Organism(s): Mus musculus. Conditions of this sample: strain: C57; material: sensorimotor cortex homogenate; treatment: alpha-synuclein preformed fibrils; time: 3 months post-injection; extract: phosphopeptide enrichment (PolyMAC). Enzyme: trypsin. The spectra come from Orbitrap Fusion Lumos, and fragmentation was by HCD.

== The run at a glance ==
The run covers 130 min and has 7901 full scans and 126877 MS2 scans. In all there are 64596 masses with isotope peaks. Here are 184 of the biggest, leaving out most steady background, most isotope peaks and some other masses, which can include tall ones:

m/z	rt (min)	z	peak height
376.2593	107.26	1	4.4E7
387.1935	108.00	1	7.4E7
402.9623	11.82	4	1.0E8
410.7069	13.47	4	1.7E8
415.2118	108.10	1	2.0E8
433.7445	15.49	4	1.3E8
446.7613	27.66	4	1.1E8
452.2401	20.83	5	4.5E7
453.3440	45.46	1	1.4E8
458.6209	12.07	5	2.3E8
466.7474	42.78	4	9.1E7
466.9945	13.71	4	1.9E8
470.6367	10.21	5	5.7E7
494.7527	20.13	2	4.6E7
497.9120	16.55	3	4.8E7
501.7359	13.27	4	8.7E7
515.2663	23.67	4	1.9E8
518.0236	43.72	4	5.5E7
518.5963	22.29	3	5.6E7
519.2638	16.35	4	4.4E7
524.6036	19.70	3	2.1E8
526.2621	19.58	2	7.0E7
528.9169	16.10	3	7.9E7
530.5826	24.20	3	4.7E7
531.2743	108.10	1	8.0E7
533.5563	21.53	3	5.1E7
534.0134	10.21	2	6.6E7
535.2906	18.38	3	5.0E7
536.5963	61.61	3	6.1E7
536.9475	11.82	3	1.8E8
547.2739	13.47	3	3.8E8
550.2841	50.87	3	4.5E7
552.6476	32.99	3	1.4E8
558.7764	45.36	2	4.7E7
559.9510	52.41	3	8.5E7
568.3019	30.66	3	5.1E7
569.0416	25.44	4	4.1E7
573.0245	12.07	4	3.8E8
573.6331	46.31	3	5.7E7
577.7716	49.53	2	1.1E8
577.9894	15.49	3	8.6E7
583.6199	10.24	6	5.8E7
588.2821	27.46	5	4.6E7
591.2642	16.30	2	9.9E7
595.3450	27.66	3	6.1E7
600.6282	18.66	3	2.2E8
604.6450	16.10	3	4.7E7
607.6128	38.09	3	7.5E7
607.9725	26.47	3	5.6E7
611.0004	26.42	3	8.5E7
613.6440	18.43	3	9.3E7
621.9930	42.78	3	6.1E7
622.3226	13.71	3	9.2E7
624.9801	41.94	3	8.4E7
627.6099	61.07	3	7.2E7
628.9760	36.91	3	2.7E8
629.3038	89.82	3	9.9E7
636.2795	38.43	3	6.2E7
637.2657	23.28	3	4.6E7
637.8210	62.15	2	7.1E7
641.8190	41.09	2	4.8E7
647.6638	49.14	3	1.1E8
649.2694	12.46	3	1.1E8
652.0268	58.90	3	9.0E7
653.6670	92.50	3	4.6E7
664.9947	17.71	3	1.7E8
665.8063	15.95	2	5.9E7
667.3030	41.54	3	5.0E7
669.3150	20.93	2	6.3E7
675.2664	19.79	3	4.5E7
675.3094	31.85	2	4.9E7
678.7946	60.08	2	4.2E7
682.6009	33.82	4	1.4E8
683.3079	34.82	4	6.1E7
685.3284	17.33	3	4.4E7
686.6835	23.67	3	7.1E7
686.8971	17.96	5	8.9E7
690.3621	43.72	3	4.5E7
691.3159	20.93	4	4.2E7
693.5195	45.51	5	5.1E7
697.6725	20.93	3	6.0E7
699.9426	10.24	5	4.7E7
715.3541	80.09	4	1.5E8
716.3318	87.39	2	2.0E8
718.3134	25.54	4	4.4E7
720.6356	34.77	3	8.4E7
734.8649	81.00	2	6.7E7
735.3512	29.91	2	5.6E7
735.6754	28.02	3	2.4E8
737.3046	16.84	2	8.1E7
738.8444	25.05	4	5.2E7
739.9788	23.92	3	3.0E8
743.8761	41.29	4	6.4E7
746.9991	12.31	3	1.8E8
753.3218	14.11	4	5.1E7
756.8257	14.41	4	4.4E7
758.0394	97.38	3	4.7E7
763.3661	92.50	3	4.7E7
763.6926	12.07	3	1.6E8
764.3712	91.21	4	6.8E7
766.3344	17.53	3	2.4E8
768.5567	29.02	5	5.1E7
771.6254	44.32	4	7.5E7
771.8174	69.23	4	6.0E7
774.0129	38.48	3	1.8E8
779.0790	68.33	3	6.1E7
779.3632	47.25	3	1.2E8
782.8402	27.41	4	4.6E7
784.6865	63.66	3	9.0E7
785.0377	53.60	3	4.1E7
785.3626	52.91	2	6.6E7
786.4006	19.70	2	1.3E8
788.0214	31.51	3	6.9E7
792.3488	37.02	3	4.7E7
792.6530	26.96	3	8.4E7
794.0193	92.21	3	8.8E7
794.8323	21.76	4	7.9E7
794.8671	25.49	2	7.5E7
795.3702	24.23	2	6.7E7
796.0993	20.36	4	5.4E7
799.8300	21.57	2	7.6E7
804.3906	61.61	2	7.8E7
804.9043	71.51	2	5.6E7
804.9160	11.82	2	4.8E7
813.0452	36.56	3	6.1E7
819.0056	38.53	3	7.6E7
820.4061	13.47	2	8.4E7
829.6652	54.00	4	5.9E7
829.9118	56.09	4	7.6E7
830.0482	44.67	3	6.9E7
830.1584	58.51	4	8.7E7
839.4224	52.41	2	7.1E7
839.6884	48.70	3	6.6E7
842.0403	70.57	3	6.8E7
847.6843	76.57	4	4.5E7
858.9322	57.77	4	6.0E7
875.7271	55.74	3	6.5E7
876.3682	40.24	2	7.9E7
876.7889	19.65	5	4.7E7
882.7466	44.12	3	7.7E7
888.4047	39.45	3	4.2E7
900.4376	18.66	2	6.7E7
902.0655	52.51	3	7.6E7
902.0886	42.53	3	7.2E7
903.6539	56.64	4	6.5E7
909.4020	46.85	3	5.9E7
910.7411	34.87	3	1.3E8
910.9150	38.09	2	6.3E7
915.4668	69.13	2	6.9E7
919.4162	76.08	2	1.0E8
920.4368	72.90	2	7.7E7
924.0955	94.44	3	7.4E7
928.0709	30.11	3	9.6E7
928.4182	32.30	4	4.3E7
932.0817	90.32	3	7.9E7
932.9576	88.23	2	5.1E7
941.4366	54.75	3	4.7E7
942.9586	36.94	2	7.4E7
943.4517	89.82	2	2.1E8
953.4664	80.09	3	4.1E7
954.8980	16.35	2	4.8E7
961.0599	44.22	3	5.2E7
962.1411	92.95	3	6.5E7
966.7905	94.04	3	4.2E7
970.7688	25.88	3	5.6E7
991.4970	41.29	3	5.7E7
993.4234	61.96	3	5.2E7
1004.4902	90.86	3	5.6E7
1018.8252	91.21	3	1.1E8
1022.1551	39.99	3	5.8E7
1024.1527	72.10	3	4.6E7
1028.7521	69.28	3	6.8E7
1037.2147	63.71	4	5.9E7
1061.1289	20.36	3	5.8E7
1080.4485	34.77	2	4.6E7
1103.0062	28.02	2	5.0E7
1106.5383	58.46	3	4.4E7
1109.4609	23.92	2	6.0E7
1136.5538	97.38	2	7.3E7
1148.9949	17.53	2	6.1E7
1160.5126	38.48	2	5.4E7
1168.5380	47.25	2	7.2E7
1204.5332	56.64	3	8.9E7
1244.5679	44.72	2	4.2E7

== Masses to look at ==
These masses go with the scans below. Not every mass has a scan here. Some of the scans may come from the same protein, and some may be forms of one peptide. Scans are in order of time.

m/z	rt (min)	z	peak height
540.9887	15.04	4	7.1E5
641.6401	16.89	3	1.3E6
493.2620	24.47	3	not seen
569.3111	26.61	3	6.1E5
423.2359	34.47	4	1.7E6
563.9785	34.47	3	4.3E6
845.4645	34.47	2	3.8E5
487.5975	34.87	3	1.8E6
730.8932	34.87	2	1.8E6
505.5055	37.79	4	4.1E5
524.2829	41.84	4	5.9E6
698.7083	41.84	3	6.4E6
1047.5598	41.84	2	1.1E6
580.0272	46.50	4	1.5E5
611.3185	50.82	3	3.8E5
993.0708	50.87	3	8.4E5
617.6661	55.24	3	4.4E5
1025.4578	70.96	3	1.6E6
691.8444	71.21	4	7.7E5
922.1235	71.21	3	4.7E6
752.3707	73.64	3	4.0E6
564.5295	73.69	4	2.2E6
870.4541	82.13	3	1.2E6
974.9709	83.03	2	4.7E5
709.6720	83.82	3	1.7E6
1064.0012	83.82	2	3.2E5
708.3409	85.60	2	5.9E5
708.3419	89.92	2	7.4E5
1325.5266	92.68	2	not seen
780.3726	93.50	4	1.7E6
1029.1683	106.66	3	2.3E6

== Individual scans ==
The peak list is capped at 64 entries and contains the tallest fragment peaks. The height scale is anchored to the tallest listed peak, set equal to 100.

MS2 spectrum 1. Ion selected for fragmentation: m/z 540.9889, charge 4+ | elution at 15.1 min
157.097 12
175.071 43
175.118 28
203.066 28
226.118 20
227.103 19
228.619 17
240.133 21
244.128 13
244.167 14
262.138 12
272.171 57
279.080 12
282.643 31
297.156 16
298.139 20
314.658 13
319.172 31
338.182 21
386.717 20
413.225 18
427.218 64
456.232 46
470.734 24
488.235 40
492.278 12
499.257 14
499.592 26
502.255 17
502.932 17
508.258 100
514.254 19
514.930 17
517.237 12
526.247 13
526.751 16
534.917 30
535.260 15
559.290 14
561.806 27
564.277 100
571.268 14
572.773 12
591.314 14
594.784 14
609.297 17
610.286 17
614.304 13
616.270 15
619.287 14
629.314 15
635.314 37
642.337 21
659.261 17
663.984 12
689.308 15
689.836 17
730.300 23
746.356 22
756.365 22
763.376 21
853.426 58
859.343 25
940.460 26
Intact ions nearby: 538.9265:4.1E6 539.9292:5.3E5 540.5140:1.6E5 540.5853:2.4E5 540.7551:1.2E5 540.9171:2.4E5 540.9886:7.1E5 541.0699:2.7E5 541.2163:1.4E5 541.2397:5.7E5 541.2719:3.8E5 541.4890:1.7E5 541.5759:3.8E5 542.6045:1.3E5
Fragment assignments:
  175.118 y1 +R
  319.172 y3 +GS
  456.232 y4 +H
  228.619 y4^2
  642.337 y6 +SV
  756.365 y7 +N
  853.426 y8 +P
  427.218 y8^2
  940.460 y9 +S
  470.734 y9^2
  203.066 b2 +DS
  526.247 y10-NH3^2
  298.139 b3-H2O
  175.071 a2
  535.260 PNSVH internal
  526.751 y10-NH3^2+i
Putative peptide: DSLSTHTS(ph)PSQSPNSVHGSR, probability 0.60 or DSLSTHT(ph)SPSQSPNSVHGSR, probability 0.10 or DSLS(ph)THTSPSQSPNSVHGSR, probability 0.05 or DSLSTHTSPS(ph)QSPNSVHGSR, probability 0.05
Source protein: Rabenosyn-5 (Rbsn, Q80Y56), if the peptide is right

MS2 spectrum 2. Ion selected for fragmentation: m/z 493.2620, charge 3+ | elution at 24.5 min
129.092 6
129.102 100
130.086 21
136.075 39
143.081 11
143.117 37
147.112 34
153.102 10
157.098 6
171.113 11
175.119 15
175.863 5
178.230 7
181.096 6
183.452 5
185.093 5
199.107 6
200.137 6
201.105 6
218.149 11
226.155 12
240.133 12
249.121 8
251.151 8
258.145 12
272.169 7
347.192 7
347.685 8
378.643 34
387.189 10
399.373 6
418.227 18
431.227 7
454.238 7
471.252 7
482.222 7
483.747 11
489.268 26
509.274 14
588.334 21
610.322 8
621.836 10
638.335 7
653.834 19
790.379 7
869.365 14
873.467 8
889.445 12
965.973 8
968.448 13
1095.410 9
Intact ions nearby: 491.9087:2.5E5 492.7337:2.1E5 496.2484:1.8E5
Fragment assignments:
  147.112 y1 +K
  347.192 y3 +AE
  418.227 y4 +A
  489.268 y5 +A
  588.334 y6 +V
  873.467 y9 +EGV
  610.322 y12^2 +M(ox)AK
  653.834 y13^2 +S
  171.113 b2 +GL
  258.145 b3 +S
  790.379 b8
  889.445 b9 +V
  129.102 y1-H2O
  130.086 y1-NH3
  201.105 y4-NH3^2
  471.252 y5-H2O
  621.836 y13-CH4SO^2
  153.102 b2-H2O
  240.133 b3-H2O
  143.117 a2
Putative peptide: GLSM(ox)AKEGVVAAAEK at M+1, probability 0.99
Source protein: Beta-synuclein (Sncb, Q91ZZ3)

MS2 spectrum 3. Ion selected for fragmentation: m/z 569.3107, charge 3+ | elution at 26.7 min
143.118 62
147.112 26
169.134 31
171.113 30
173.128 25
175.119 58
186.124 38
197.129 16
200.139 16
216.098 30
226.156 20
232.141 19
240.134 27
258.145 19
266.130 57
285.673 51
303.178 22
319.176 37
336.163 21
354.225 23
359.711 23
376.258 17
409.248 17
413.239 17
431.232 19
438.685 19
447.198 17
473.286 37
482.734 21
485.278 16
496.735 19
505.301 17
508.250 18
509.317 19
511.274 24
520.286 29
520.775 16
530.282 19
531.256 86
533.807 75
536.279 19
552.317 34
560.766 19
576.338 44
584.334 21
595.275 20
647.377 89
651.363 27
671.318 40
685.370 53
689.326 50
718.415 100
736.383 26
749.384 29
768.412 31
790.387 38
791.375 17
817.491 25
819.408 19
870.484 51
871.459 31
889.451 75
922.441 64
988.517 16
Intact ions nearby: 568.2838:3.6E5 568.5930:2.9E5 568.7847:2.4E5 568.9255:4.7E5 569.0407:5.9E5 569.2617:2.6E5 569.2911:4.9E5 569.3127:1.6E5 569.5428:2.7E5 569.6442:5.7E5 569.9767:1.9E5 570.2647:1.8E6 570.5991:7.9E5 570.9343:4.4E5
Fragment assignments:
  147.112 y1 +K
  376.258 y3 +KT
  505.301 y4 +E
  576.338 y5 +A
  647.377 y6 +A
  718.415 y7 +A
  359.711 y7^2
  817.491 y8 +V
  409.248 y8^2
  768.412 y15^2
  171.113 b2 +GL
  258.145 b3 +S
  790.387 b8
  889.451 b9 +V
  988.517 b10 +V
  530.282 b11^2 +A
  240.134 b3-H2O
  143.118 a2
Putative peptide: GLSM(ox)AKEGVVAAAEKTK, probability 0.99
Source protein: Beta-synuclein (Sncb, Q91ZZ3)

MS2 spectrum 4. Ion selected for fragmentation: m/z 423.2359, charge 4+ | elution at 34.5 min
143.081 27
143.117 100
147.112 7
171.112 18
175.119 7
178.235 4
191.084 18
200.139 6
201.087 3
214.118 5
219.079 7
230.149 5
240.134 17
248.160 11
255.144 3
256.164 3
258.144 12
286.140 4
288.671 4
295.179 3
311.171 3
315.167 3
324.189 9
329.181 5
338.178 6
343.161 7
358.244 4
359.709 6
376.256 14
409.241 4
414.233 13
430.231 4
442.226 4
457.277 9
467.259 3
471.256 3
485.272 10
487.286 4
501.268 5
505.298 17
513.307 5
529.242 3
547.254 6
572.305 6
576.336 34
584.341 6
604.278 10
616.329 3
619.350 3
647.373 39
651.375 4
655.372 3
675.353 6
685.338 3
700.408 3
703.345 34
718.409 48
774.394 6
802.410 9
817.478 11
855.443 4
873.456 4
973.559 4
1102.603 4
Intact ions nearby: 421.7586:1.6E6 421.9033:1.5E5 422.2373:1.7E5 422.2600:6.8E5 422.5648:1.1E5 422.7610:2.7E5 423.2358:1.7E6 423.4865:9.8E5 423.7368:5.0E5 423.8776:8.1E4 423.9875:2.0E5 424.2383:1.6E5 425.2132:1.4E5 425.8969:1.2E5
Against scan 3, this peptide measures about 16.00 Da lighter. Recurring here: scan 3's y3, y4, y5, y6, y7, y7^2, y8 and y8^2. Moved by the same mass: that scan's b9 to 873.456.
Fragment assignments:
  147.112 y1 +K
  248.160 y2 +T
  376.256 y3 +K
  505.298 y4 +E
  576.336 y5 +A
  288.671 y5^2
  647.373 y6 +A
  324.189 y6^2
  718.409 y7 +A
  359.709 y7^2
  817.478 y8 +V
  409.241 y8^2
  973.559 y10 +GV
  487.286 y10^2
  1102.603 y11 +E
  651.375 y13^2 +AK
  171.112 b2 +GL
  258.144 b3 +S
  873.456 b9
  358.244 y3-H2O
  240.134 b3-H2O
  855.443 b9-H2O
  143.117 a2
  230.149 a3
  143.081 AA internal
  191.084 SM-CO internal
  200.139 AK internal
  201.087 AE internal
  214.118 AAA internal
  219.079 SM internal
  256.164 GVV internal
  286.140 EGV internal
  311.171 AKE-H2O internal
  315.167 KEG internal
  329.181 AKE internal
  343.161 AAAE internal
  414.233 KEGV internal
  430.231 AEKT internal
Putative peptide: GLSMAKEGVVAAAEKTK, probability 0.99
Source protein: Beta-synuclein (Sncb, Q91ZZ3)

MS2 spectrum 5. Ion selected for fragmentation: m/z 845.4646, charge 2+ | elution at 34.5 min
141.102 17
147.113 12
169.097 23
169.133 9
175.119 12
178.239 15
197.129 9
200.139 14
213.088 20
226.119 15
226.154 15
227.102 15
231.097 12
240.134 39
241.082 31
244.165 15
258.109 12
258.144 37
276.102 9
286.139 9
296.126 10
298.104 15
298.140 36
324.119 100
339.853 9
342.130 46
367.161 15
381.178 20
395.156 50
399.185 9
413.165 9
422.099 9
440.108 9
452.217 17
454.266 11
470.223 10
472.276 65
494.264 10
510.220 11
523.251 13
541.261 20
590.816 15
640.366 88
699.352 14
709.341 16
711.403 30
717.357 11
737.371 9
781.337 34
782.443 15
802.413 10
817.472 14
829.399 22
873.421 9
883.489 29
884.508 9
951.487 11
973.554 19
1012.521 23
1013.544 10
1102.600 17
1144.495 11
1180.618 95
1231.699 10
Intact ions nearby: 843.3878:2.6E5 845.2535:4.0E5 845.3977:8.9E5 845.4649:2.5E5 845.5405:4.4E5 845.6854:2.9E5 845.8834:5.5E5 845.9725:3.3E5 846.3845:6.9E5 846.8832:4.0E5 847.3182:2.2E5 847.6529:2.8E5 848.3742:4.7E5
Same neutral mass as scan 4, at another charge and at about the same time. The peaks in common include scan 4's b3, y1, y8, y10 and y11.
Fragment assignments:
  147.113 y1 +K
  817.472 y8
  973.554 y10 +GV
  1102.600 y11 +E
  258.144 b3 +GLS
  717.357 b7
  240.134 b3-H2O
  699.352 b7-H2O
Putative peptide: GLSMAKEGVVAAAEKTK, probability 0.90
Source protein: Beta-synuclein (Sncb, Q91ZZ3)

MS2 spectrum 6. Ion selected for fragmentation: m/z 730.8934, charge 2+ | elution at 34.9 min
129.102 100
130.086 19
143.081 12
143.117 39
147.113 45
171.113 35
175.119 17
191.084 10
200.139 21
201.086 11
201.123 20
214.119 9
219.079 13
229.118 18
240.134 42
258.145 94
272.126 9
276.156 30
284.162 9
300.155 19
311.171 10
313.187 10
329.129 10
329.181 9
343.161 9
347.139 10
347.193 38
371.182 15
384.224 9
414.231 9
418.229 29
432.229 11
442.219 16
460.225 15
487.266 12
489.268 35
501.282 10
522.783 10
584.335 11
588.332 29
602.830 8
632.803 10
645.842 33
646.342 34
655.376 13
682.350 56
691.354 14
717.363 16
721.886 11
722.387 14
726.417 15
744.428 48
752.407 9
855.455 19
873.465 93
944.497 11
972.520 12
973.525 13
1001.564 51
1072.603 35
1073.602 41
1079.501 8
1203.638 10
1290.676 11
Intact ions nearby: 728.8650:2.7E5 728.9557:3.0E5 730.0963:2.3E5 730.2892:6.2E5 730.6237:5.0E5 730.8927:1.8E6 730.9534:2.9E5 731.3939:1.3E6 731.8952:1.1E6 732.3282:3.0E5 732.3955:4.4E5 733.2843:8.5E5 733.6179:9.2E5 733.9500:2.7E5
Against scan 4, this peptide measures about 229.14 Da lighter. Recurring here: scan 4's b2, b3 and y1. Moved by the same mass: scan 4's y4 to 276.156 (y2 here), y5 to 347.193 (y3 here), y6 to 418.229 (y4 here), y7 to 489.268 (y5 here), y8 to 588.332 (y6 here).
Fragment assignments:
  147.113 y1 +K
  276.156 y2 +E
  347.193 y3 +A
  418.229 y4 +A
  489.268 y5 +A
  588.332 y6 +V
  744.428 y8 +GV
  1001.564 y10 +KE
  501.282 y10^2
  1072.603 y11 +A
  1203.638 y12 +M
  1290.676 y13 +S
  645.842 y13^2
  171.113 b2 +GL
  258.145 b3 +S
  460.225 b5 +MA
  717.363 b7 +KE
  972.520 b10 +GVV
  129.102 y1-H2O
  130.086 y1-NH3
  329.181 y3-H2O
  726.417 y8-H2O
  240.134 b3-H2O
  442.219 b5-H2O
  143.117 a2
  432.229 a5
  721.886 precursor-H2O^2
  722.387 precursor-NH3^2
  143.081 AA internal
  191.084 SM-CO internal
  200.139 AK internal
  201.086 AE internal
  201.123 LS internal
  214.119 AAA internal
  219.079 SM internal
  272.126 AAE internal
  313.187 VAAA internal
  343.161 AAAE internal
  646.342 y13^2+i
  973.525 b10+i
  1073.602 y11+i
Putative peptide: GLSMAKEGVVAAAEK, probability 0.99
Source protein: Beta-synuclein (Sncb, Q91ZZ3)

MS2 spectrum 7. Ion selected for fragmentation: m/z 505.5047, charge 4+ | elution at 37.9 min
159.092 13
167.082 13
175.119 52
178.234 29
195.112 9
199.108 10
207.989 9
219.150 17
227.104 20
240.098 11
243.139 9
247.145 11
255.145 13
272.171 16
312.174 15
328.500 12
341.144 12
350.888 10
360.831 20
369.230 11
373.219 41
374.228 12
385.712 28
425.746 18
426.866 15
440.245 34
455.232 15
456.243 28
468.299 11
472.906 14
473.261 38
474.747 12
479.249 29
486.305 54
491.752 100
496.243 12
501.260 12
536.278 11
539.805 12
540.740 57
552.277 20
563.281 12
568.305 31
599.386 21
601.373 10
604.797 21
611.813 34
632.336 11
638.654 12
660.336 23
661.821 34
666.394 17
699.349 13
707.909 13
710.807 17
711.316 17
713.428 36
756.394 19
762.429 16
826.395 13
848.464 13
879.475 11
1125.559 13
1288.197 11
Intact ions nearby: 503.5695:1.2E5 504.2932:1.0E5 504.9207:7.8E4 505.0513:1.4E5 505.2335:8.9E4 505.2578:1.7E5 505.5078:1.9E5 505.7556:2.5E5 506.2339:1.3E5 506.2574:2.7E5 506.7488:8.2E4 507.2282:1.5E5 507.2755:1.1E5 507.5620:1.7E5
Fragment assignments:
  175.119 y1 +R
  272.171 y2 +P
  373.219 y3 +T
  486.305 y4 +L
  599.386 y5 +L
  713.428 y6 +N
  540.740 b9^2
  360.831 b9^3
  710.807 b12^2 +PEN
  255.145 y2-NH3
  385.712 b7-H3PO4^2
  491.752 b9-H3PO4^2
  604.797 b11-H3PO4^2
  661.821 b12-H3PO4^2
  199.108 TP internal
  227.104 PE internal
  341.144 PEN internal
Putative peptide: RRPGPHS(ph)PDPENLLTPR, probability 0.99
Source protein: Large ribosomal subunit protein mL64 (Gadd45gip1, Q9CR59)

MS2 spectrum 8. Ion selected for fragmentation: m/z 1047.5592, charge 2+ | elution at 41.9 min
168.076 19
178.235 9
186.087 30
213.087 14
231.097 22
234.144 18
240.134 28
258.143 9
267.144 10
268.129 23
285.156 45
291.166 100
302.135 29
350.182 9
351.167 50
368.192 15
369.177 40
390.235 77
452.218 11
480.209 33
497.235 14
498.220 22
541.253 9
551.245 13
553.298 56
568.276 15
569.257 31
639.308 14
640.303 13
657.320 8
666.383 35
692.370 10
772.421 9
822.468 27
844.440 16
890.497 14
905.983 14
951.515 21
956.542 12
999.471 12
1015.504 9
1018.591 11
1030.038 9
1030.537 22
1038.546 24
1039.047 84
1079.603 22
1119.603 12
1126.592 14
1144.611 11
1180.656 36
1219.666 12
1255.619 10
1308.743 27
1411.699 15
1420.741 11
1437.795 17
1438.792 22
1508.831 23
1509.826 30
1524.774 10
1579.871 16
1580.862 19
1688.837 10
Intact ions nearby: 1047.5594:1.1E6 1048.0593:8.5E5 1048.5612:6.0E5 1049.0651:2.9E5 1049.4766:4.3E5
Fragment assignments:
  234.144 y2 +SK
  291.166 y3 +G
  390.235 y4 +V
  553.298 y5 +Y
  666.383 y6 +L
  822.468 y8 +GV
  951.515 y9 +E
  1079.603 y10 +K
  1180.656 y11 +T
  1308.743 y12 +K
  1437.795 y13 +E
  1508.831 y14 +A
  1579.871 y15 +A
  186.087 b2 +QG
  285.156 b3 +V
  657.320 b7
  1015.504 b10 +EKT
  168.076 b2-H2O
  267.144 b3-H2O
  268.129 b3-NH3
  368.192 b4-H2O
  369.177 b4-NH3
  497.235 b5-H2O
  498.220 b5-NH3
  568.276 b6-H2O
  569.257 b6-NH3
  639.308 b7-H2O
  1255.619 b12-NH3
  1411.699 b14-NH3
  1038.546 precursor-H2O^2
  1039.047 precursor-NH3^2
  213.087 TE-H2O internal
  231.097 TE internal
  240.134 EK-H2O internal
  258.143 EK internal
  302.135 TEA internal
  1438.792 y13+i
  1509.826 y14+i
  1580.862 y15+i
Putative peptide: QGVTEAAEKTKEGVLYVGSK, probability 0.99
Source protein: Beta-synuclein (Sncb, Q91ZZ3)

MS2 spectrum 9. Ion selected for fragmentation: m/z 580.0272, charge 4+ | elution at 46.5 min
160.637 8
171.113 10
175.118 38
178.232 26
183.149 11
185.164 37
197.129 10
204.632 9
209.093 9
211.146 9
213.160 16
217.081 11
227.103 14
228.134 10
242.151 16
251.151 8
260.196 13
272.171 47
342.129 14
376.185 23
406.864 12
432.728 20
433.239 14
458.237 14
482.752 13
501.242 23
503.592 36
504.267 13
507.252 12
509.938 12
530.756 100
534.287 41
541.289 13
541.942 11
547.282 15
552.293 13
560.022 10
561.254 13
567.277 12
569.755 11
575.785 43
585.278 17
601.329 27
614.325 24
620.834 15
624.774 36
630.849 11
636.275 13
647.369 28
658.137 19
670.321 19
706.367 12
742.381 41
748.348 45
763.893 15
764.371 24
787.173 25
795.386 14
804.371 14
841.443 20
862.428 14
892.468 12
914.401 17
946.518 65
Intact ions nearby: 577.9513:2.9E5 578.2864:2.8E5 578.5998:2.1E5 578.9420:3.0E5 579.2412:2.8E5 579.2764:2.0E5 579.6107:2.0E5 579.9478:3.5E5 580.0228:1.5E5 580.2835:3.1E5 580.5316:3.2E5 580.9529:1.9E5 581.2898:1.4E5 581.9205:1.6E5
Fragment assignments:
  175.118 y1 +R
  272.171 y2 +P
  458.237 y4 +GE
  670.321 y6 +PD
  624.774 y11^2
  501.242 b5
  614.325 b6 +L
  742.381 b7 +Q
  841.443 b8 +V
  575.785 y11-H3PO4^2
  242.151 GAL internal
Putative peptide: RSEGALQVLDPGSRT(ph)PDGEPR, probability 0.55 or RSEGALQVLDPGS(ph)RTPDGEPR, probability 0.35
Source protein: KN motif and ankyrin repeat domain-containing protein 3 (Kank3, Q9Z1P7)

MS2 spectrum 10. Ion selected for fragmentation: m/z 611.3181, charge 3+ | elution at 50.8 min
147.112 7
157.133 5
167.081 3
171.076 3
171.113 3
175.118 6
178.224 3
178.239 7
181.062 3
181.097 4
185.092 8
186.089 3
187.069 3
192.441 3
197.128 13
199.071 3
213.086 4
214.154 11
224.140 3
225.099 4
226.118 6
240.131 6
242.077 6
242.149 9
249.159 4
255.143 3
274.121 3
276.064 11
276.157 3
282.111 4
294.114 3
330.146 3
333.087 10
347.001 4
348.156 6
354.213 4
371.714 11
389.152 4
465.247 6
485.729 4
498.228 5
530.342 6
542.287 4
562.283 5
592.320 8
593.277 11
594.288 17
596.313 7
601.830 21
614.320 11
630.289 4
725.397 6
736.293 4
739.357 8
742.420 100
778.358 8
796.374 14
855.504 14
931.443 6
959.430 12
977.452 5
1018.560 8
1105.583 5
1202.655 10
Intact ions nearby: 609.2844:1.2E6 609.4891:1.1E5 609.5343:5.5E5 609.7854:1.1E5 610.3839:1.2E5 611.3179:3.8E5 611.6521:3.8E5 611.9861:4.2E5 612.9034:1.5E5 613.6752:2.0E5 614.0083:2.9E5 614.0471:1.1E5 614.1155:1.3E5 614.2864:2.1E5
Fragment assignments:
  147.112 y1 +K
  530.342 y4 +RVQ
  742.420 y6 +PD
  371.714 y6^2
  855.504 y7 +I
  1018.560 y8 +Y
  1202.655 y10 +PS
  601.830 y10^2
  739.357 y12^2 +C(cam)D
  242.149 b2 +QL
  630.289 b5 +IC(cam)D
  977.452 b8 +PSY
  725.397 y6-NH3
  224.140 b2-H2O
  796.374 b7-H2O
  959.430 b8-H2O
  214.154 a2
  167.081 PS-H2O internal
  185.092 PS internal
  213.086 DP internal
  274.121 IC(cam) internal
  276.064 C(cam)D internal
  330.146 PSY-H2O internal
  348.156 PSY internal
  389.152 IC(cam)D internal
  596.313 PDRVQ internal
Putative peptide: QLIC(cam)DPSYIPDRVQK, probability 0.99
Source protein: Rab GDP dissociation inhibitor alpha (Gdi1, P50396)

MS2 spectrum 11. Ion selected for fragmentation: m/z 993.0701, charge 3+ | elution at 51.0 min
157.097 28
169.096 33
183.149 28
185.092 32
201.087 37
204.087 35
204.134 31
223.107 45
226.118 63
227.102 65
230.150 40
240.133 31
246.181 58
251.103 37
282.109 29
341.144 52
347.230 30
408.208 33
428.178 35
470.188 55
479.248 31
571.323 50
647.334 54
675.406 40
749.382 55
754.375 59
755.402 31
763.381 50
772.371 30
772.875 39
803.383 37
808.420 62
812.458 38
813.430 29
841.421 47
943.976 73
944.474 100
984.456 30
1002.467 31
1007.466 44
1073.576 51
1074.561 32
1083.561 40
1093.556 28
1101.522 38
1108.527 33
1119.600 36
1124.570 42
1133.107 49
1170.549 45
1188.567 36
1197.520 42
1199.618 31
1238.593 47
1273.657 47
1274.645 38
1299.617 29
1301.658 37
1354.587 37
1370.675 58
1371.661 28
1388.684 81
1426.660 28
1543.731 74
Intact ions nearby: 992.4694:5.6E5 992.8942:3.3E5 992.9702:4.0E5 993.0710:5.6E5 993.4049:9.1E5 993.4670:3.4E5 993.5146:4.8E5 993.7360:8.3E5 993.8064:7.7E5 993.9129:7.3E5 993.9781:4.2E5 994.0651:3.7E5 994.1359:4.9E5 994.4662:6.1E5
Fragment assignments:
  246.181 y2 +KV
  347.230 y3 +T
  675.406 y6 +SQI
  812.458 y7 +H
  1299.617 y11
  1543.731 y13 +PF
  772.371 y13^2
  251.103 b2 +YS
  763.381 y13-H2O^2
  223.107 a2
  772.875 y13^2+i
Putative peptide: YSDTTDS(ph)DPENEPFDEDQHSQITKV, probability 0.40 or YSDTT(ph)DSDPENEPFDEDQHSQITKV, probability 0.25 or YSDT(ph)TDSDPENEPFDEDQHSQITKV, probability 0.25
Source protein: Phosphatidylinositol 3,4,5-trisphosphate 3-phosphatase and dual-specificity protein phosphatase PTEN (Pten, Q3UUN5)

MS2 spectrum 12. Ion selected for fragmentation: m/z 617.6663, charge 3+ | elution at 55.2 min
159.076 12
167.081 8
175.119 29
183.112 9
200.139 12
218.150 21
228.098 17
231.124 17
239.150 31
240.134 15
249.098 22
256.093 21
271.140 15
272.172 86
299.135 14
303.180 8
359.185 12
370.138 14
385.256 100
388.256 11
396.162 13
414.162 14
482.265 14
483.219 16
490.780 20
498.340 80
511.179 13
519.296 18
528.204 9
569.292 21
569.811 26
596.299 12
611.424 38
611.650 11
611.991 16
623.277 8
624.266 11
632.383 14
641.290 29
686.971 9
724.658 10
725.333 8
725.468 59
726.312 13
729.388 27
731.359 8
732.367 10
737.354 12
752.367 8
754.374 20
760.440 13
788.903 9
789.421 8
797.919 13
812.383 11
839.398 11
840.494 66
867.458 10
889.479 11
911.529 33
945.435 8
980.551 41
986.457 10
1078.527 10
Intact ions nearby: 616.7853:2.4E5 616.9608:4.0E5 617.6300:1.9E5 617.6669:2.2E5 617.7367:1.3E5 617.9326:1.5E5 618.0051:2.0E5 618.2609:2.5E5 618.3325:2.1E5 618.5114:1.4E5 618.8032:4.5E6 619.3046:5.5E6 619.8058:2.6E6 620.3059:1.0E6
Fragment assignments:
  218.150 y2 +AK
  388.256 y4 +GI
  519.296 y5 +M
  632.383 y6 +L
  760.440 y7 +Q
  889.479 y8 +E
  729.388 y13^2
  797.919 y14^2 +H
  732.367 b12^2
  200.139 y2-H2O
  788.903 y14-H2O^2
  239.150 b2-H2O
  240.134 b2-NH3
  359.185 b6-NH3^2
  752.367 b13-NH3^2
  611.991 precursor-NH3^3
Putative peptide: QKHPDKDLEQLMGIAK, probability 0.99
Source protein: Sodium/calcium exchanger 2 (Slc8a2, Q8K596)

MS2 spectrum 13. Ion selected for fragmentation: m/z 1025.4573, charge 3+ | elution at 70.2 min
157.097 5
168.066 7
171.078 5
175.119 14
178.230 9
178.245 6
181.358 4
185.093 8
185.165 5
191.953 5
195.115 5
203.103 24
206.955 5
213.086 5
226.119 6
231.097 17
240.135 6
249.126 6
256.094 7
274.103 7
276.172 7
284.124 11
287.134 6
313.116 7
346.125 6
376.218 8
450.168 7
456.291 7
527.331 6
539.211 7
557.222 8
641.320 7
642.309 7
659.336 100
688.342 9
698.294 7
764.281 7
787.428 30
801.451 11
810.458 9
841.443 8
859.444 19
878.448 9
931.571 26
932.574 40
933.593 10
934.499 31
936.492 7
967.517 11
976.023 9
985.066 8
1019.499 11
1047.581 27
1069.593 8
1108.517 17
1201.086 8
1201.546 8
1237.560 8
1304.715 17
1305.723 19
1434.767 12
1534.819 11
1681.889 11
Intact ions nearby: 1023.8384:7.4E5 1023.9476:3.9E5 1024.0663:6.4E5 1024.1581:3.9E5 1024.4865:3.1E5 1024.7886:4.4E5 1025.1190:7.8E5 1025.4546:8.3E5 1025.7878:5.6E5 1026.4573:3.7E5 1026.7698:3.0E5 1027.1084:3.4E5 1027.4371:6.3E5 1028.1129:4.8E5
Fragment assignments:
  376.218 y3 +TQK
  659.336 y6 +PGE
  787.428 y7 +K
  934.499 y8 +F
  1304.715 y12
  231.097 b2 +TE
  346.125 b3 +D
  641.320 y6-H2O
  642.309 y6-NH3
  213.086 b2-H2O
  203.103 a2
  256.094 SEG-H2O internal
  274.103 SEG internal
  284.124 PGE internal
  1305.723 y12+i
Putative peptide: TEDGS(ph)AKAGSDYEYSEGTLVFKPGETQK, probability 0.25 or TEDGSAKAGS(ph)DYEYSEGTLVFKPGETQK, probability 0.25 or TEDGSAKAGSDYEYS(ph)EGTLVFKPGETQK, probability 0.15 or TEDGSAKAGSDY(ph)EYSEGTLVFKPGETQK, probability 0.15
Source protein: Sodium/calcium exchanger 2 (Slc8a2, Q8K596), if the peptide is right

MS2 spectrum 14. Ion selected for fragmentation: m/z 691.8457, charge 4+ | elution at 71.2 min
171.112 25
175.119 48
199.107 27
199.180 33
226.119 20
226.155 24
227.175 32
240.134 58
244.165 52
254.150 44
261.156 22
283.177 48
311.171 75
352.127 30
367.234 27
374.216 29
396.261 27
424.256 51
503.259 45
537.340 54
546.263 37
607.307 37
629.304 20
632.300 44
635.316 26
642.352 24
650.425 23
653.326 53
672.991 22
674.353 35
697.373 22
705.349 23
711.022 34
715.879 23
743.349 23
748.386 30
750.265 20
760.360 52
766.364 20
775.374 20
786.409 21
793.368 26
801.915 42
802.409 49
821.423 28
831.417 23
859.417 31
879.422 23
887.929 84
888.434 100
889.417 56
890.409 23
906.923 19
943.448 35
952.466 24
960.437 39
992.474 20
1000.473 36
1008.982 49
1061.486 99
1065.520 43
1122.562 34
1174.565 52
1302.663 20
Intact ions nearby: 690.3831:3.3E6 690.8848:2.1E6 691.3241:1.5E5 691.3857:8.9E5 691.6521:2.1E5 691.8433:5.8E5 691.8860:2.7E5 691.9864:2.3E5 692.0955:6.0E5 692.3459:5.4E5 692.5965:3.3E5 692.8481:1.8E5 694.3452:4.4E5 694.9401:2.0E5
Fragment assignments:
  175.119 y1 +R
  374.216 y3 +AQ
  503.259 y4 +E
  632.300 y5 +E
  760.360 y6 +Q
  889.417 y7 +E
  960.437 y8 +A
  1061.486 y9 +T
  1174.565 y10 +I
  1302.663 y11 +K
  715.879 y12^2 +K
  801.915 y14^2 +GD
  859.417 y15^2 +N(deam)
  887.929 y16^2 +G
  1008.982 y18^2 +NQ
  672.991 y18^3
  1065.520 y19^2 +L
  171.112 b2 +GI
  635.316 b6
  748.386 b7 +L
  879.422 y16-NH3^2
  943.448 y17-NH3^2
  1000.473 y18-NH3^2
  240.134 b3-H3PO4
  311.171 b4-H3PO4
  424.256 b5-H3PO4
  537.340 b6-H3PO4
  650.425 b7-H3PO4
  1122.562 b21-H2O^2
  199.180 LL-CO internal
  227.175 LL internal
  352.127 IS(ph)A internal
  888.434 y16^2+i
Putative peptide: GIS(ph)ALLLNQGN(deam)GDKKITAEQEEAQR, probability 0.90
Source protein: Sodium/calcium exchanger 2 (Slc8a2, Q8K596)

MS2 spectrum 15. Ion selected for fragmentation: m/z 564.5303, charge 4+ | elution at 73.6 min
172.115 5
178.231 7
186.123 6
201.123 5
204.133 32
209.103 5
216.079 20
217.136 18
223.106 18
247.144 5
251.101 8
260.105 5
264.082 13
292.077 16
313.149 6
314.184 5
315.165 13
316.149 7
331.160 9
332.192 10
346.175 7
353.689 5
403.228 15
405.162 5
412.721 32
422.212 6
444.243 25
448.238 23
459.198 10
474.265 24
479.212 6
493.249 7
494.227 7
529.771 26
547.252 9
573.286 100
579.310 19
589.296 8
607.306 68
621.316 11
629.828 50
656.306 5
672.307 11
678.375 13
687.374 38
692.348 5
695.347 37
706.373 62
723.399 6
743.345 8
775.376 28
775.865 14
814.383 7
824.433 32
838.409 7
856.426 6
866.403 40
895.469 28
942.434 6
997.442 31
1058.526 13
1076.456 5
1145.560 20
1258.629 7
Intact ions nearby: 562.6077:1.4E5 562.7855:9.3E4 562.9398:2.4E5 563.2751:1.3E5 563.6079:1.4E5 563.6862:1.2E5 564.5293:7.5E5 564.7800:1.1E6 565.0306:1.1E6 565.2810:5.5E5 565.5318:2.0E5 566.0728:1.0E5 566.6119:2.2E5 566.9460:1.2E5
Fragment assignments:
  204.133 y2 +GK
  332.192 y3 +Q
  403.228 y4 +A
  474.265 y5 +A
  687.374 y7 +NV
  824.433 y8 +H
  412.721 y8^2
  895.469 y9 +A
  448.238 y9^2
  1058.526 y10 +Y
  529.771 y10^2
  1145.560 y11 +S
  573.286 y11^2
  629.828 y12^2 +I
  695.347 y13^2 +M
  331.160 b3 +KSD
  444.243 b4 +I
  607.306 b5 +Y
  706.373 b6 +V
  353.689 b6^2
  866.403 b7 +C(cam)
  997.442 b8 +M
  186.123 y2-H2O
  314.184 y3-H2O
  315.165 y3-NH3
  621.316 y12-NH3^2
  313.149 b3-H2O
  589.296 b5-H2O
  547.252 b9-NH3^2
  672.307 b11-NH3^2
  579.310 a5
  678.375 a6
  838.409 a7
  201.123 IS internal
  209.103 AH internal
  223.106 SY-CO internal
  251.101 SY internal
  260.105 VC(cam) internal
  264.082 C(cam)M-CO internal
  292.077 C(cam)M internal
  316.149 SDI internal
  405.162 C(cam)MI internal
  422.212 AHNV internal
  459.198 SYAH internal
  479.212 SDIY internal
Putative peptide: KSDIYVC(cam)MISYAHNVAAQGK, probability 0.99
Source protein: Rab GDP dissociation inhibitor alpha (Gdi1, P50396)

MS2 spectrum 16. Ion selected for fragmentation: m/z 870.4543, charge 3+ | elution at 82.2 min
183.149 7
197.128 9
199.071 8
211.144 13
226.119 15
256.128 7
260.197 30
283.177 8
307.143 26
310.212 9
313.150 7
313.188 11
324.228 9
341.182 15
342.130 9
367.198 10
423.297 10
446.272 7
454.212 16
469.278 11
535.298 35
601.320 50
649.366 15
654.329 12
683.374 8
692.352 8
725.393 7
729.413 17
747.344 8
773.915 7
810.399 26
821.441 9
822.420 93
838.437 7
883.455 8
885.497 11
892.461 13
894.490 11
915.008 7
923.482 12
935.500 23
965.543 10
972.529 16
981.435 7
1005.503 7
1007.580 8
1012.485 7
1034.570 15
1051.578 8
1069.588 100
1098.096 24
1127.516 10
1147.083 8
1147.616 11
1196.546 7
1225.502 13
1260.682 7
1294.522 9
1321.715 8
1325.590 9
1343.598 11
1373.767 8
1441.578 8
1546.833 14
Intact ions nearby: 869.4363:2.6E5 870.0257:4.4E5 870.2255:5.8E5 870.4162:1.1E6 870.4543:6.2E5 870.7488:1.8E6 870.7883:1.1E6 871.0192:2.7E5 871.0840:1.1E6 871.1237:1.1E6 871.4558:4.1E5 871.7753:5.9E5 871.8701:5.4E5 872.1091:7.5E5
Fragment assignments:
  307.143 y2 +C(cam)K
  454.212 y3 +F
  654.329 y5 +SL
  822.420 y7 +PA
  935.500 y8 +I
  1034.570 y9 +V
  1321.715 y12 +SSL
  725.393 y13^2 +Q
  1546.833 y14 +P
  773.915 y14^2
  915.008 y17^2 +PGK
  1147.083 y21^2
  1098.096 y21-H3PO4^2
  683.374 b7-H3PO4
  965.543 b10-H3PO4
  183.149 IP-CO internal
  211.144 IP internal
  226.119 PQ internal
  256.128 PAS internal
  283.177 PGK internal
  310.212 VIP internal
  313.150 PQS internal
  313.188 KPS internal
  423.297 LVIP internal
Putative peptide: STKPSLS(ph)PGKPQSSLVIPASLFC(cam)K, probability 0.65 or STKPS(ph)LSPGKPQSSLVIPASLFC(cam)K, probability 0.25
Source protein: Guanylate cyclase soluble subunit alpha-1 (Gucy1a1, Q9ERL9)

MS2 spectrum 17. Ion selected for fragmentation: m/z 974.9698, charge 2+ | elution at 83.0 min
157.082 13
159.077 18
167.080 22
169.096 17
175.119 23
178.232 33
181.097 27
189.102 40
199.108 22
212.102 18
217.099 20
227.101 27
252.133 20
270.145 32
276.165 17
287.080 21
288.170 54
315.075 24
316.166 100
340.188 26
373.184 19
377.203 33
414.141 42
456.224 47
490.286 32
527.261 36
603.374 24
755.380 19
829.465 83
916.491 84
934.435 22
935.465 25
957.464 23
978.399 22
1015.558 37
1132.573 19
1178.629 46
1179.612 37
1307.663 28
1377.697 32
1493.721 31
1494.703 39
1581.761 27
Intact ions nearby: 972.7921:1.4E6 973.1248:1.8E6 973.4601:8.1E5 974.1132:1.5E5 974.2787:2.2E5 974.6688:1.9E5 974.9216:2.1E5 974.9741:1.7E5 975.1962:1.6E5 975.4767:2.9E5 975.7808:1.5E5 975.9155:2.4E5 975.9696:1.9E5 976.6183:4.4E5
Fragment assignments:
  377.203 y3 +TEK
  490.286 y4 +L
  603.374 y5 +L
  829.465 y7 +PE
  916.491 y8 +S
  1015.558 y9 +V
  1178.629 y10 +Y
  315.075 b2 +S(ph)F
  414.141 b3 +V
  217.099 b2-H3PO4
  316.166 b3-H3PO4
  373.184 b4-H3PO4
  935.465 b9-H3PO4
  287.080 a2
  159.077 GT internal
  199.108 PE-CO internal
  227.101 PE internal
  340.188 PEL internal
Putative peptide: S(ph)FVGTAQYVSPELLTEK, probability 0.99
Source protein: 3-phosphoinositide-dependent protein kinase 1 (Pdpk1, Q9Z2A0)

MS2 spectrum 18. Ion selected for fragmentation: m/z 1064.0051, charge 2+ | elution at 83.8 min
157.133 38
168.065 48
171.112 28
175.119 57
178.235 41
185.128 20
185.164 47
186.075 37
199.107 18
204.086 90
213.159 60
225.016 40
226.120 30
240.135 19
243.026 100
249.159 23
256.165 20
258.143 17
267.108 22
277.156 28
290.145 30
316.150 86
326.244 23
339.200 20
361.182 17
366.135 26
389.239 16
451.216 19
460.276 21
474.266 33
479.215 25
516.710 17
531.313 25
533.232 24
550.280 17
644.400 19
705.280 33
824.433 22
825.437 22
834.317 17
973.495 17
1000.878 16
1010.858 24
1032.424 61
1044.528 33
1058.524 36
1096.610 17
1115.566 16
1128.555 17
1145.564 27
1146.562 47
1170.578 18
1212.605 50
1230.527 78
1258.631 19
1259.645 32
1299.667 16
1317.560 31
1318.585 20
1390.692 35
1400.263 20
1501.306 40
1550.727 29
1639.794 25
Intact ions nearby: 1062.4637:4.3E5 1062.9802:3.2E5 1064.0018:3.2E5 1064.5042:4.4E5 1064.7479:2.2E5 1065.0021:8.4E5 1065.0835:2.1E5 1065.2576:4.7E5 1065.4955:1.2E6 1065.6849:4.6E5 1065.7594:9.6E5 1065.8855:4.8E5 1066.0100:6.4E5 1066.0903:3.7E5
Against scan 15, the neutral mass is about 128.10 Da lighter. Shared peaks include scan 15's y5, y8, y10 and y11. Moved by the same mass: scan 15's b4 to 316.150 (b3 here), b5 to 479.215 (b4 here).
Fragment assignments:
  474.266 y5
  824.433 y8 +HNV
  1058.524 y10 +YA
  1145.564 y11 +S
  1258.631 y12 +I
  316.150 b3 +SDI
  479.215 b4 +Y
  1128.555 y11-NH3
  451.216 a4
  825.437 y8+i
Putative peptide: SDIYVC(cam)MISYAHNVAAQGK, probability 0.90
Source protein: Rab GDP dissociation inhibitor alpha (Gdi1, P50396)

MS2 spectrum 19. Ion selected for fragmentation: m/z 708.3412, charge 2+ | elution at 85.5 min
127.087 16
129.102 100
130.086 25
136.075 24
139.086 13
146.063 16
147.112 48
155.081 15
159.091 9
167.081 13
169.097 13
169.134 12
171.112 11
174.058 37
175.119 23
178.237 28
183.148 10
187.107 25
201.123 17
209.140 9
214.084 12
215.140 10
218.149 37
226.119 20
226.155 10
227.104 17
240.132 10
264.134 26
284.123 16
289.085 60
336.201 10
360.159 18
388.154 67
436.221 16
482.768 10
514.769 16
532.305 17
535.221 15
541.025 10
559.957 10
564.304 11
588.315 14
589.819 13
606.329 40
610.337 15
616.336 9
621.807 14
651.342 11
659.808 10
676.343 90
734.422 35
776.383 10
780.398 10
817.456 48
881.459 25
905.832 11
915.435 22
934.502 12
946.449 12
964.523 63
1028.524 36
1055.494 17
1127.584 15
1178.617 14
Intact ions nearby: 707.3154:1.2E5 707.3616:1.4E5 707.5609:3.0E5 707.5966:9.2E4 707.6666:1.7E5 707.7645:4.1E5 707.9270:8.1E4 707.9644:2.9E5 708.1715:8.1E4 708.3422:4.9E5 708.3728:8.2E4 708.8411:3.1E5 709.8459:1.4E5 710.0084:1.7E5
Fragment assignments:
  147.112 y1 +K
  218.149 y2 +A
  436.221 y4 +SM
  606.329 y6 +GL
  734.422 y7 +K
  881.459 y8 +M(ox)
  1028.524 y9 +F
  514.769 y9^2
  1127.584 y10 +V
  564.304 y10^2
  621.807 y11^2 +D
  174.058 b1 +(ac)-M
  289.085 b2 +D
  388.154 b3 +V
  535.221 b4 +F
  129.102 y1-H2O
  130.086 y1-NH3
  201.123 y2-NH3
  588.315 y6-H2O
  817.456 y8-CH4SO
  964.523 y9-CH4SO
  482.768 y9-CH4SO^2
  1178.617 y11-CH4SO
  589.819 y11-CH4SO^2
  146.063 a1
  360.159 a3
  676.343 precursor-CH4SO^2
Putative peptide: (ac)-MDVFM(ox)KGLSMAK, probability 0.99
Source protein: Beta-synuclein (Sncb, Q91ZZ3)

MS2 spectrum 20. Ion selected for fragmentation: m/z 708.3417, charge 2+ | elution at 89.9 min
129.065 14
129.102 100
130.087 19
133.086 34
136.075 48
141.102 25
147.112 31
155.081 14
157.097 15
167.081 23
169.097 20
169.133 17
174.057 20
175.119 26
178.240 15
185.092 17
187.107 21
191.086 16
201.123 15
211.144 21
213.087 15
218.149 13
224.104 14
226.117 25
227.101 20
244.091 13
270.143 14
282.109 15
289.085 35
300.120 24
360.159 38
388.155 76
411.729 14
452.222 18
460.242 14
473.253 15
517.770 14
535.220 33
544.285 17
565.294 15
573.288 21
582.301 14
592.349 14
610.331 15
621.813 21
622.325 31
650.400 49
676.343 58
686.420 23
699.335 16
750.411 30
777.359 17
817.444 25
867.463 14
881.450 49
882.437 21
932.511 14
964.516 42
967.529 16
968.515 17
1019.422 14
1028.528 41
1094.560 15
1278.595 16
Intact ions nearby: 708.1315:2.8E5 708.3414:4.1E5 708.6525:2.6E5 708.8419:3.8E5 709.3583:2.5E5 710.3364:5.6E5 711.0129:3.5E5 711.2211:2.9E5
Same precursor as scan 19, but 4 min later. A modification may sit on another residue here, which would move the fragments between the two sites. The peaks in common include that scan's b2, b3, b4, y1, y2, y8, y9 and y11^2.
Fragment assignments:
  147.112 y1 +K
  218.149 y2 +A
  452.222 y4 +SM(ox)
  565.294 y5 +L
  622.325 y6 +G
  750.411 y7 +K
  881.450 y8 +M
  1028.528 y9 +F
  621.813 y11^2 +DV
  174.057 b1 +(ac)-M
  289.085 b2 +D
  388.155 b3 +V
  535.220 b4 +F
  129.102 y1-H2O
  130.087 y1-NH3
  201.123 y2-NH3
  686.420 y7-CH4SO
  360.159 a3
  676.343 precursor-CH4SO^2
  699.335 precursor-H2O^2
Putative peptide: (ac)-MDVFMKGLSM(ox)AK, probability 0.99
Source protein: Beta-synuclein (Sncb, Q91ZZ3)

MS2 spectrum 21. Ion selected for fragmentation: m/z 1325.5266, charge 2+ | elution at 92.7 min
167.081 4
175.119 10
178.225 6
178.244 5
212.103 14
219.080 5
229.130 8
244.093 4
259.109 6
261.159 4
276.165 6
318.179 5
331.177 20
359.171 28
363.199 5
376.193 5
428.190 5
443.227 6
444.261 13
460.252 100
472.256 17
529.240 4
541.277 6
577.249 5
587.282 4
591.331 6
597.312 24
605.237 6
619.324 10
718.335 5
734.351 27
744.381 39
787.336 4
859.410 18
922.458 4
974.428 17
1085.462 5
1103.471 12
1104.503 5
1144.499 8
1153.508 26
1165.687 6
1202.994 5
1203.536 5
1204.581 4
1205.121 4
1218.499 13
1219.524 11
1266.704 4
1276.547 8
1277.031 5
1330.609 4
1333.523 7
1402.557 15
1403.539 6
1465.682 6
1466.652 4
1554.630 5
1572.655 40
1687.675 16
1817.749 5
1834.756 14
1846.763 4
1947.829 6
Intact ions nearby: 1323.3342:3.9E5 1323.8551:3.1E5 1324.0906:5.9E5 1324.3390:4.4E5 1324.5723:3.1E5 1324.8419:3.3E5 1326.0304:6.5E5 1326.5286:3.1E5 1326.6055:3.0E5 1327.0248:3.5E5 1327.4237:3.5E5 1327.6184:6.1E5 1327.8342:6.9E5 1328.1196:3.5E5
Fragment assignments:
  175.119 y1 +R
  276.165 y2 +T
  363.199 y3 +S
  460.252 y4 +P
  597.312 y5 +H
  744.381 y6 +F
  859.410 y7 +D
  974.428 y8 +D
  1103.471 y9 +E
  1218.499 y10 +D
  1333.523 y11 +D
  605.237 b6
  718.335 b7 +L
  443.227 y4-NH3
  1085.462 y9-H2O
  1402.557 y12-H3PO4
  1572.655 y14-H3PO4
  1687.675 y15-H3PO4
  1834.756 y16-H3PO4
  1947.829 y17-H3PO4
  1153.508 y21-H3PO4^2
  1219.524 b12-H3PO4
  219.080 a2
  1276.547 precursor-H3PO4^2
  212.103 PGG internal
  261.159 FL internal
  318.179 GFL internal
  359.171 PGGF internal
  472.256 PGGFL internal
  619.324 PGGFLF internal
Putative peptide: DMPGGFLFDGLS(ph)DDEDDFHPSTR, probability 0.99
Source protein: Ubiquitin-like protein 7 (Ubl7, Q91W67)

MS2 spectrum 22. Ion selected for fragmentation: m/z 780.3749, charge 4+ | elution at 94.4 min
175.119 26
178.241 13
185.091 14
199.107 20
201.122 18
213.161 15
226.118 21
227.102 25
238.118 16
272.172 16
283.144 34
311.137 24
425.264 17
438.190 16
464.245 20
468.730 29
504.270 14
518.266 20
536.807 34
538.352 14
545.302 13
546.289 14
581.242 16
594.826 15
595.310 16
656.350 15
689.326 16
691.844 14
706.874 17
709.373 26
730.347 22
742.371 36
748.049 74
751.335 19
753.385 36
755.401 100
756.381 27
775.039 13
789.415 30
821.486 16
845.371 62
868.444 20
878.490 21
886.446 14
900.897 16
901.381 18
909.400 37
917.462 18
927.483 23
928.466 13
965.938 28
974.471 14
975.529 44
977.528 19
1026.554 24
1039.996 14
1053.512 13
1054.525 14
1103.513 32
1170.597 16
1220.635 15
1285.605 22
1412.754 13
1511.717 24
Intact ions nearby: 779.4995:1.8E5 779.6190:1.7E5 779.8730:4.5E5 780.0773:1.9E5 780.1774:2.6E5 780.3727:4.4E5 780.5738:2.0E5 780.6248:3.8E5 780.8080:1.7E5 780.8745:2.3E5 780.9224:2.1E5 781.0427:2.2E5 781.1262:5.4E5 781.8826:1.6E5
Fragment assignments:
  175.119 y1 +R
  425.264 y3 +LH
  538.352 y4 +I
  821.486 y6 +PW
  878.490 y7 +G
  536.807 y9^2 +PP
  1412.754 y13
  706.874 y13^2
  755.401 y14^2 +P
  868.444 y16^2 +PE
  730.347 b6
  974.471 b8 +PF
  1103.513 b9 +E
  226.118 b4-NH3^2
  283.144 b5-H2O^2
  1285.605 b11-H3PO4
  691.844 b12-H3PO4^2
  1511.717 b13-H3PO4
  845.371 b14-NH3^2
  185.091 a2
Putative peptide: DPVRDFPFELS(ph)PEPPEGGPPGPWILHR, probability 0.99
Source protein: N-terminal kinase-like protein (Scyl1, Q9EQC5)

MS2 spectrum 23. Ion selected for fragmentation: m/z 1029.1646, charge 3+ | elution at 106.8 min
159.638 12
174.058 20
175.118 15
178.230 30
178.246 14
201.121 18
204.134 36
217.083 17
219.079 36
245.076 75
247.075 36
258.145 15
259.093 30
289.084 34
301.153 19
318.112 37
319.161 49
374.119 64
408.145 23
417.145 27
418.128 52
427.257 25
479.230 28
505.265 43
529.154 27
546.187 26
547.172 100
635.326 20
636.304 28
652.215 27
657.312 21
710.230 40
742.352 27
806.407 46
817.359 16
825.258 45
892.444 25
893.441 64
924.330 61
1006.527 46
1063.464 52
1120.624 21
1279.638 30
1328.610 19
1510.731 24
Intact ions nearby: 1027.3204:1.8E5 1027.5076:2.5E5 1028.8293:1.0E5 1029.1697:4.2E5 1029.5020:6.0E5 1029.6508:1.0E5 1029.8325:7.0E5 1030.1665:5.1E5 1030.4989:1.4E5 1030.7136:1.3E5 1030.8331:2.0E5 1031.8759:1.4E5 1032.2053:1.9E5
Fragment assignments:
  204.134 y2 +GK
  635.326 y6
  892.444 y9 +SGI
  174.058 b1 +(ac)-M
  289.084 b2 +D
  418.128 b3 +E
  547.172 b4 +E
  710.230 b5 +Y
  825.258 b6 +D
  924.330 b7 +V
  301.153 y3-NH3
  529.154 b4-H2O
  258.145 LSG internal
  374.119 DEE internal
  427.257 DVIV internal
Putative peptide: (ac)-MDEEYDVIVLGTGLTEC(cam)ILSGIMSVNGK, probability 0.90
Source protein: Rab GDP dissociation inhibitor alpha (Gdi1, P50396)

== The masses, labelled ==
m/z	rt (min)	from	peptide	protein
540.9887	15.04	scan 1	DSLSTHTS(ph)PSQSPNSVHGSR (uncertain)	Rbsn, if the peptide is right
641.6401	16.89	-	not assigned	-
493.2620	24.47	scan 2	GLSM(ox)AKEGVVAAAEK at M+1	Sncb
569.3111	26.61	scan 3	GLSM(ox)AKEGVVAAAEKTK	Sncb
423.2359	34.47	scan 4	GLSMAKEGVVAAAEKTK	Sncb
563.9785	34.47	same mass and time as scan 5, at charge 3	GLSMAKEGVVAAAEKTK	Sncb
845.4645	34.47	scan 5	GLSMAKEGVVAAAEKTK	Sncb
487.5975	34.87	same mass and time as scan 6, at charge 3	GLSMAKEGVVAAAEK	Sncb
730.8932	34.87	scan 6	GLSMAKEGVVAAAEK	Sncb
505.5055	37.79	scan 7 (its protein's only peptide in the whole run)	RRPGPHS(ph)PDPENLLTPR	Gadd45gip1 (rests on one peptide)
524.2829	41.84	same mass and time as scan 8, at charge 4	QGVTEAAEKTKEGVLYVGSK	Sncb
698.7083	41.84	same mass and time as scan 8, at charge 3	QGVTEAAEKTKEGVLYVGSK	Sncb
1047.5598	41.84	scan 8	QGVTEAAEKTKEGVLYVGSK	Sncb
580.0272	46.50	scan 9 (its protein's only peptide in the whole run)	RSEGALQVLDPGSRT(ph)PDGEPR (site uncertain)	Kank3 (rests on one peptide)
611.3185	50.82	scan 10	QLIC(cam)DPSYIPDRVQK	Gdi1
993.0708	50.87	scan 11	YSDTTDS(ph)DPENEPFDEDQHSQITKV (site uncertain)	Pten
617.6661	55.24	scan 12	QKHPDKDLEQLMGIAK	Slc8a2
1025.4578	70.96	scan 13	TEDGS(ph)AKAGSDYEYSEGTLVFKPGETQK (only a guess)	Slc8a2, if the peptide is right
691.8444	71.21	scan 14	GIS(ph)ALLLNQGN(deam)GDKKITAEQEEAQR	Slc8a2
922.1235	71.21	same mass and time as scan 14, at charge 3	GIS(ph)ALLLNQGN(deam)GDKKITAEQEEAQR	Slc8a2
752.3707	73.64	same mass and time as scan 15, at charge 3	KSDIYVC(cam)MISYAHNVAAQGK	Gdi1
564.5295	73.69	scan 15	KSDIYVC(cam)MISYAHNVAAQGK	Gdi1
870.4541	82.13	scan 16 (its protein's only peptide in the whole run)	STKPSLS(ph)PGKPQSSLVIPASLFC(cam)K (site uncertain)	Gucy1a1 (rests on one peptide)
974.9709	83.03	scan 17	S(ph)FVGTAQYVSPELLTEK	Pdpk1
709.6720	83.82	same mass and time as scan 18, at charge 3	SDIYVC(cam)MISYAHNVAAQGK	Gdi1
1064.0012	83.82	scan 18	SDIYVC(cam)MISYAHNVAAQGK	Gdi1
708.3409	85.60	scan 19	(ac)-MDVFM(ox)KGLSMAK	Sncb
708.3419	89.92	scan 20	(ac)-MDVFMKGLSM(ox)AK	Sncb
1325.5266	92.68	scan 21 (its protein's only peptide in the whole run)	DMPGGFLFDGLS(ph)DDEDDFHPSTR	Ubl7 (rests on one peptide)
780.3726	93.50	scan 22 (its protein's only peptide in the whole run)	DPVRDFPFELS(ph)PEPPEGGPPGPWILHR	Scyl1 (rests on one peptide)
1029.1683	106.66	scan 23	(ac)-MDEEYDVIVLGTGLTEC(cam)ILSGIMSVNGK	Gdi1

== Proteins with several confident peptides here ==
- Scans 2, 3, 4, 5, 6, 8, 19 and 20: 4 peptides of Beta-synuclein (Sncb, Q91ZZ3). These scans cover residues 1-43 of its 133 residues.
- Scans 10, 15, 18 and 23: 4 peptides of Rab GDP dissociation inhibitor alpha (Gdi1, P50396). These scans cover residues 1-28, 279-293 and 329-348 of its 447 residues.
- Scans 12 and 14: 2 peptides of Sodium/calcium exchanger 2 (Slc8a2, Q8K596). These scans cover residues 324-339 and 620-644 of its 921 residues. Scan 13 may belong here too.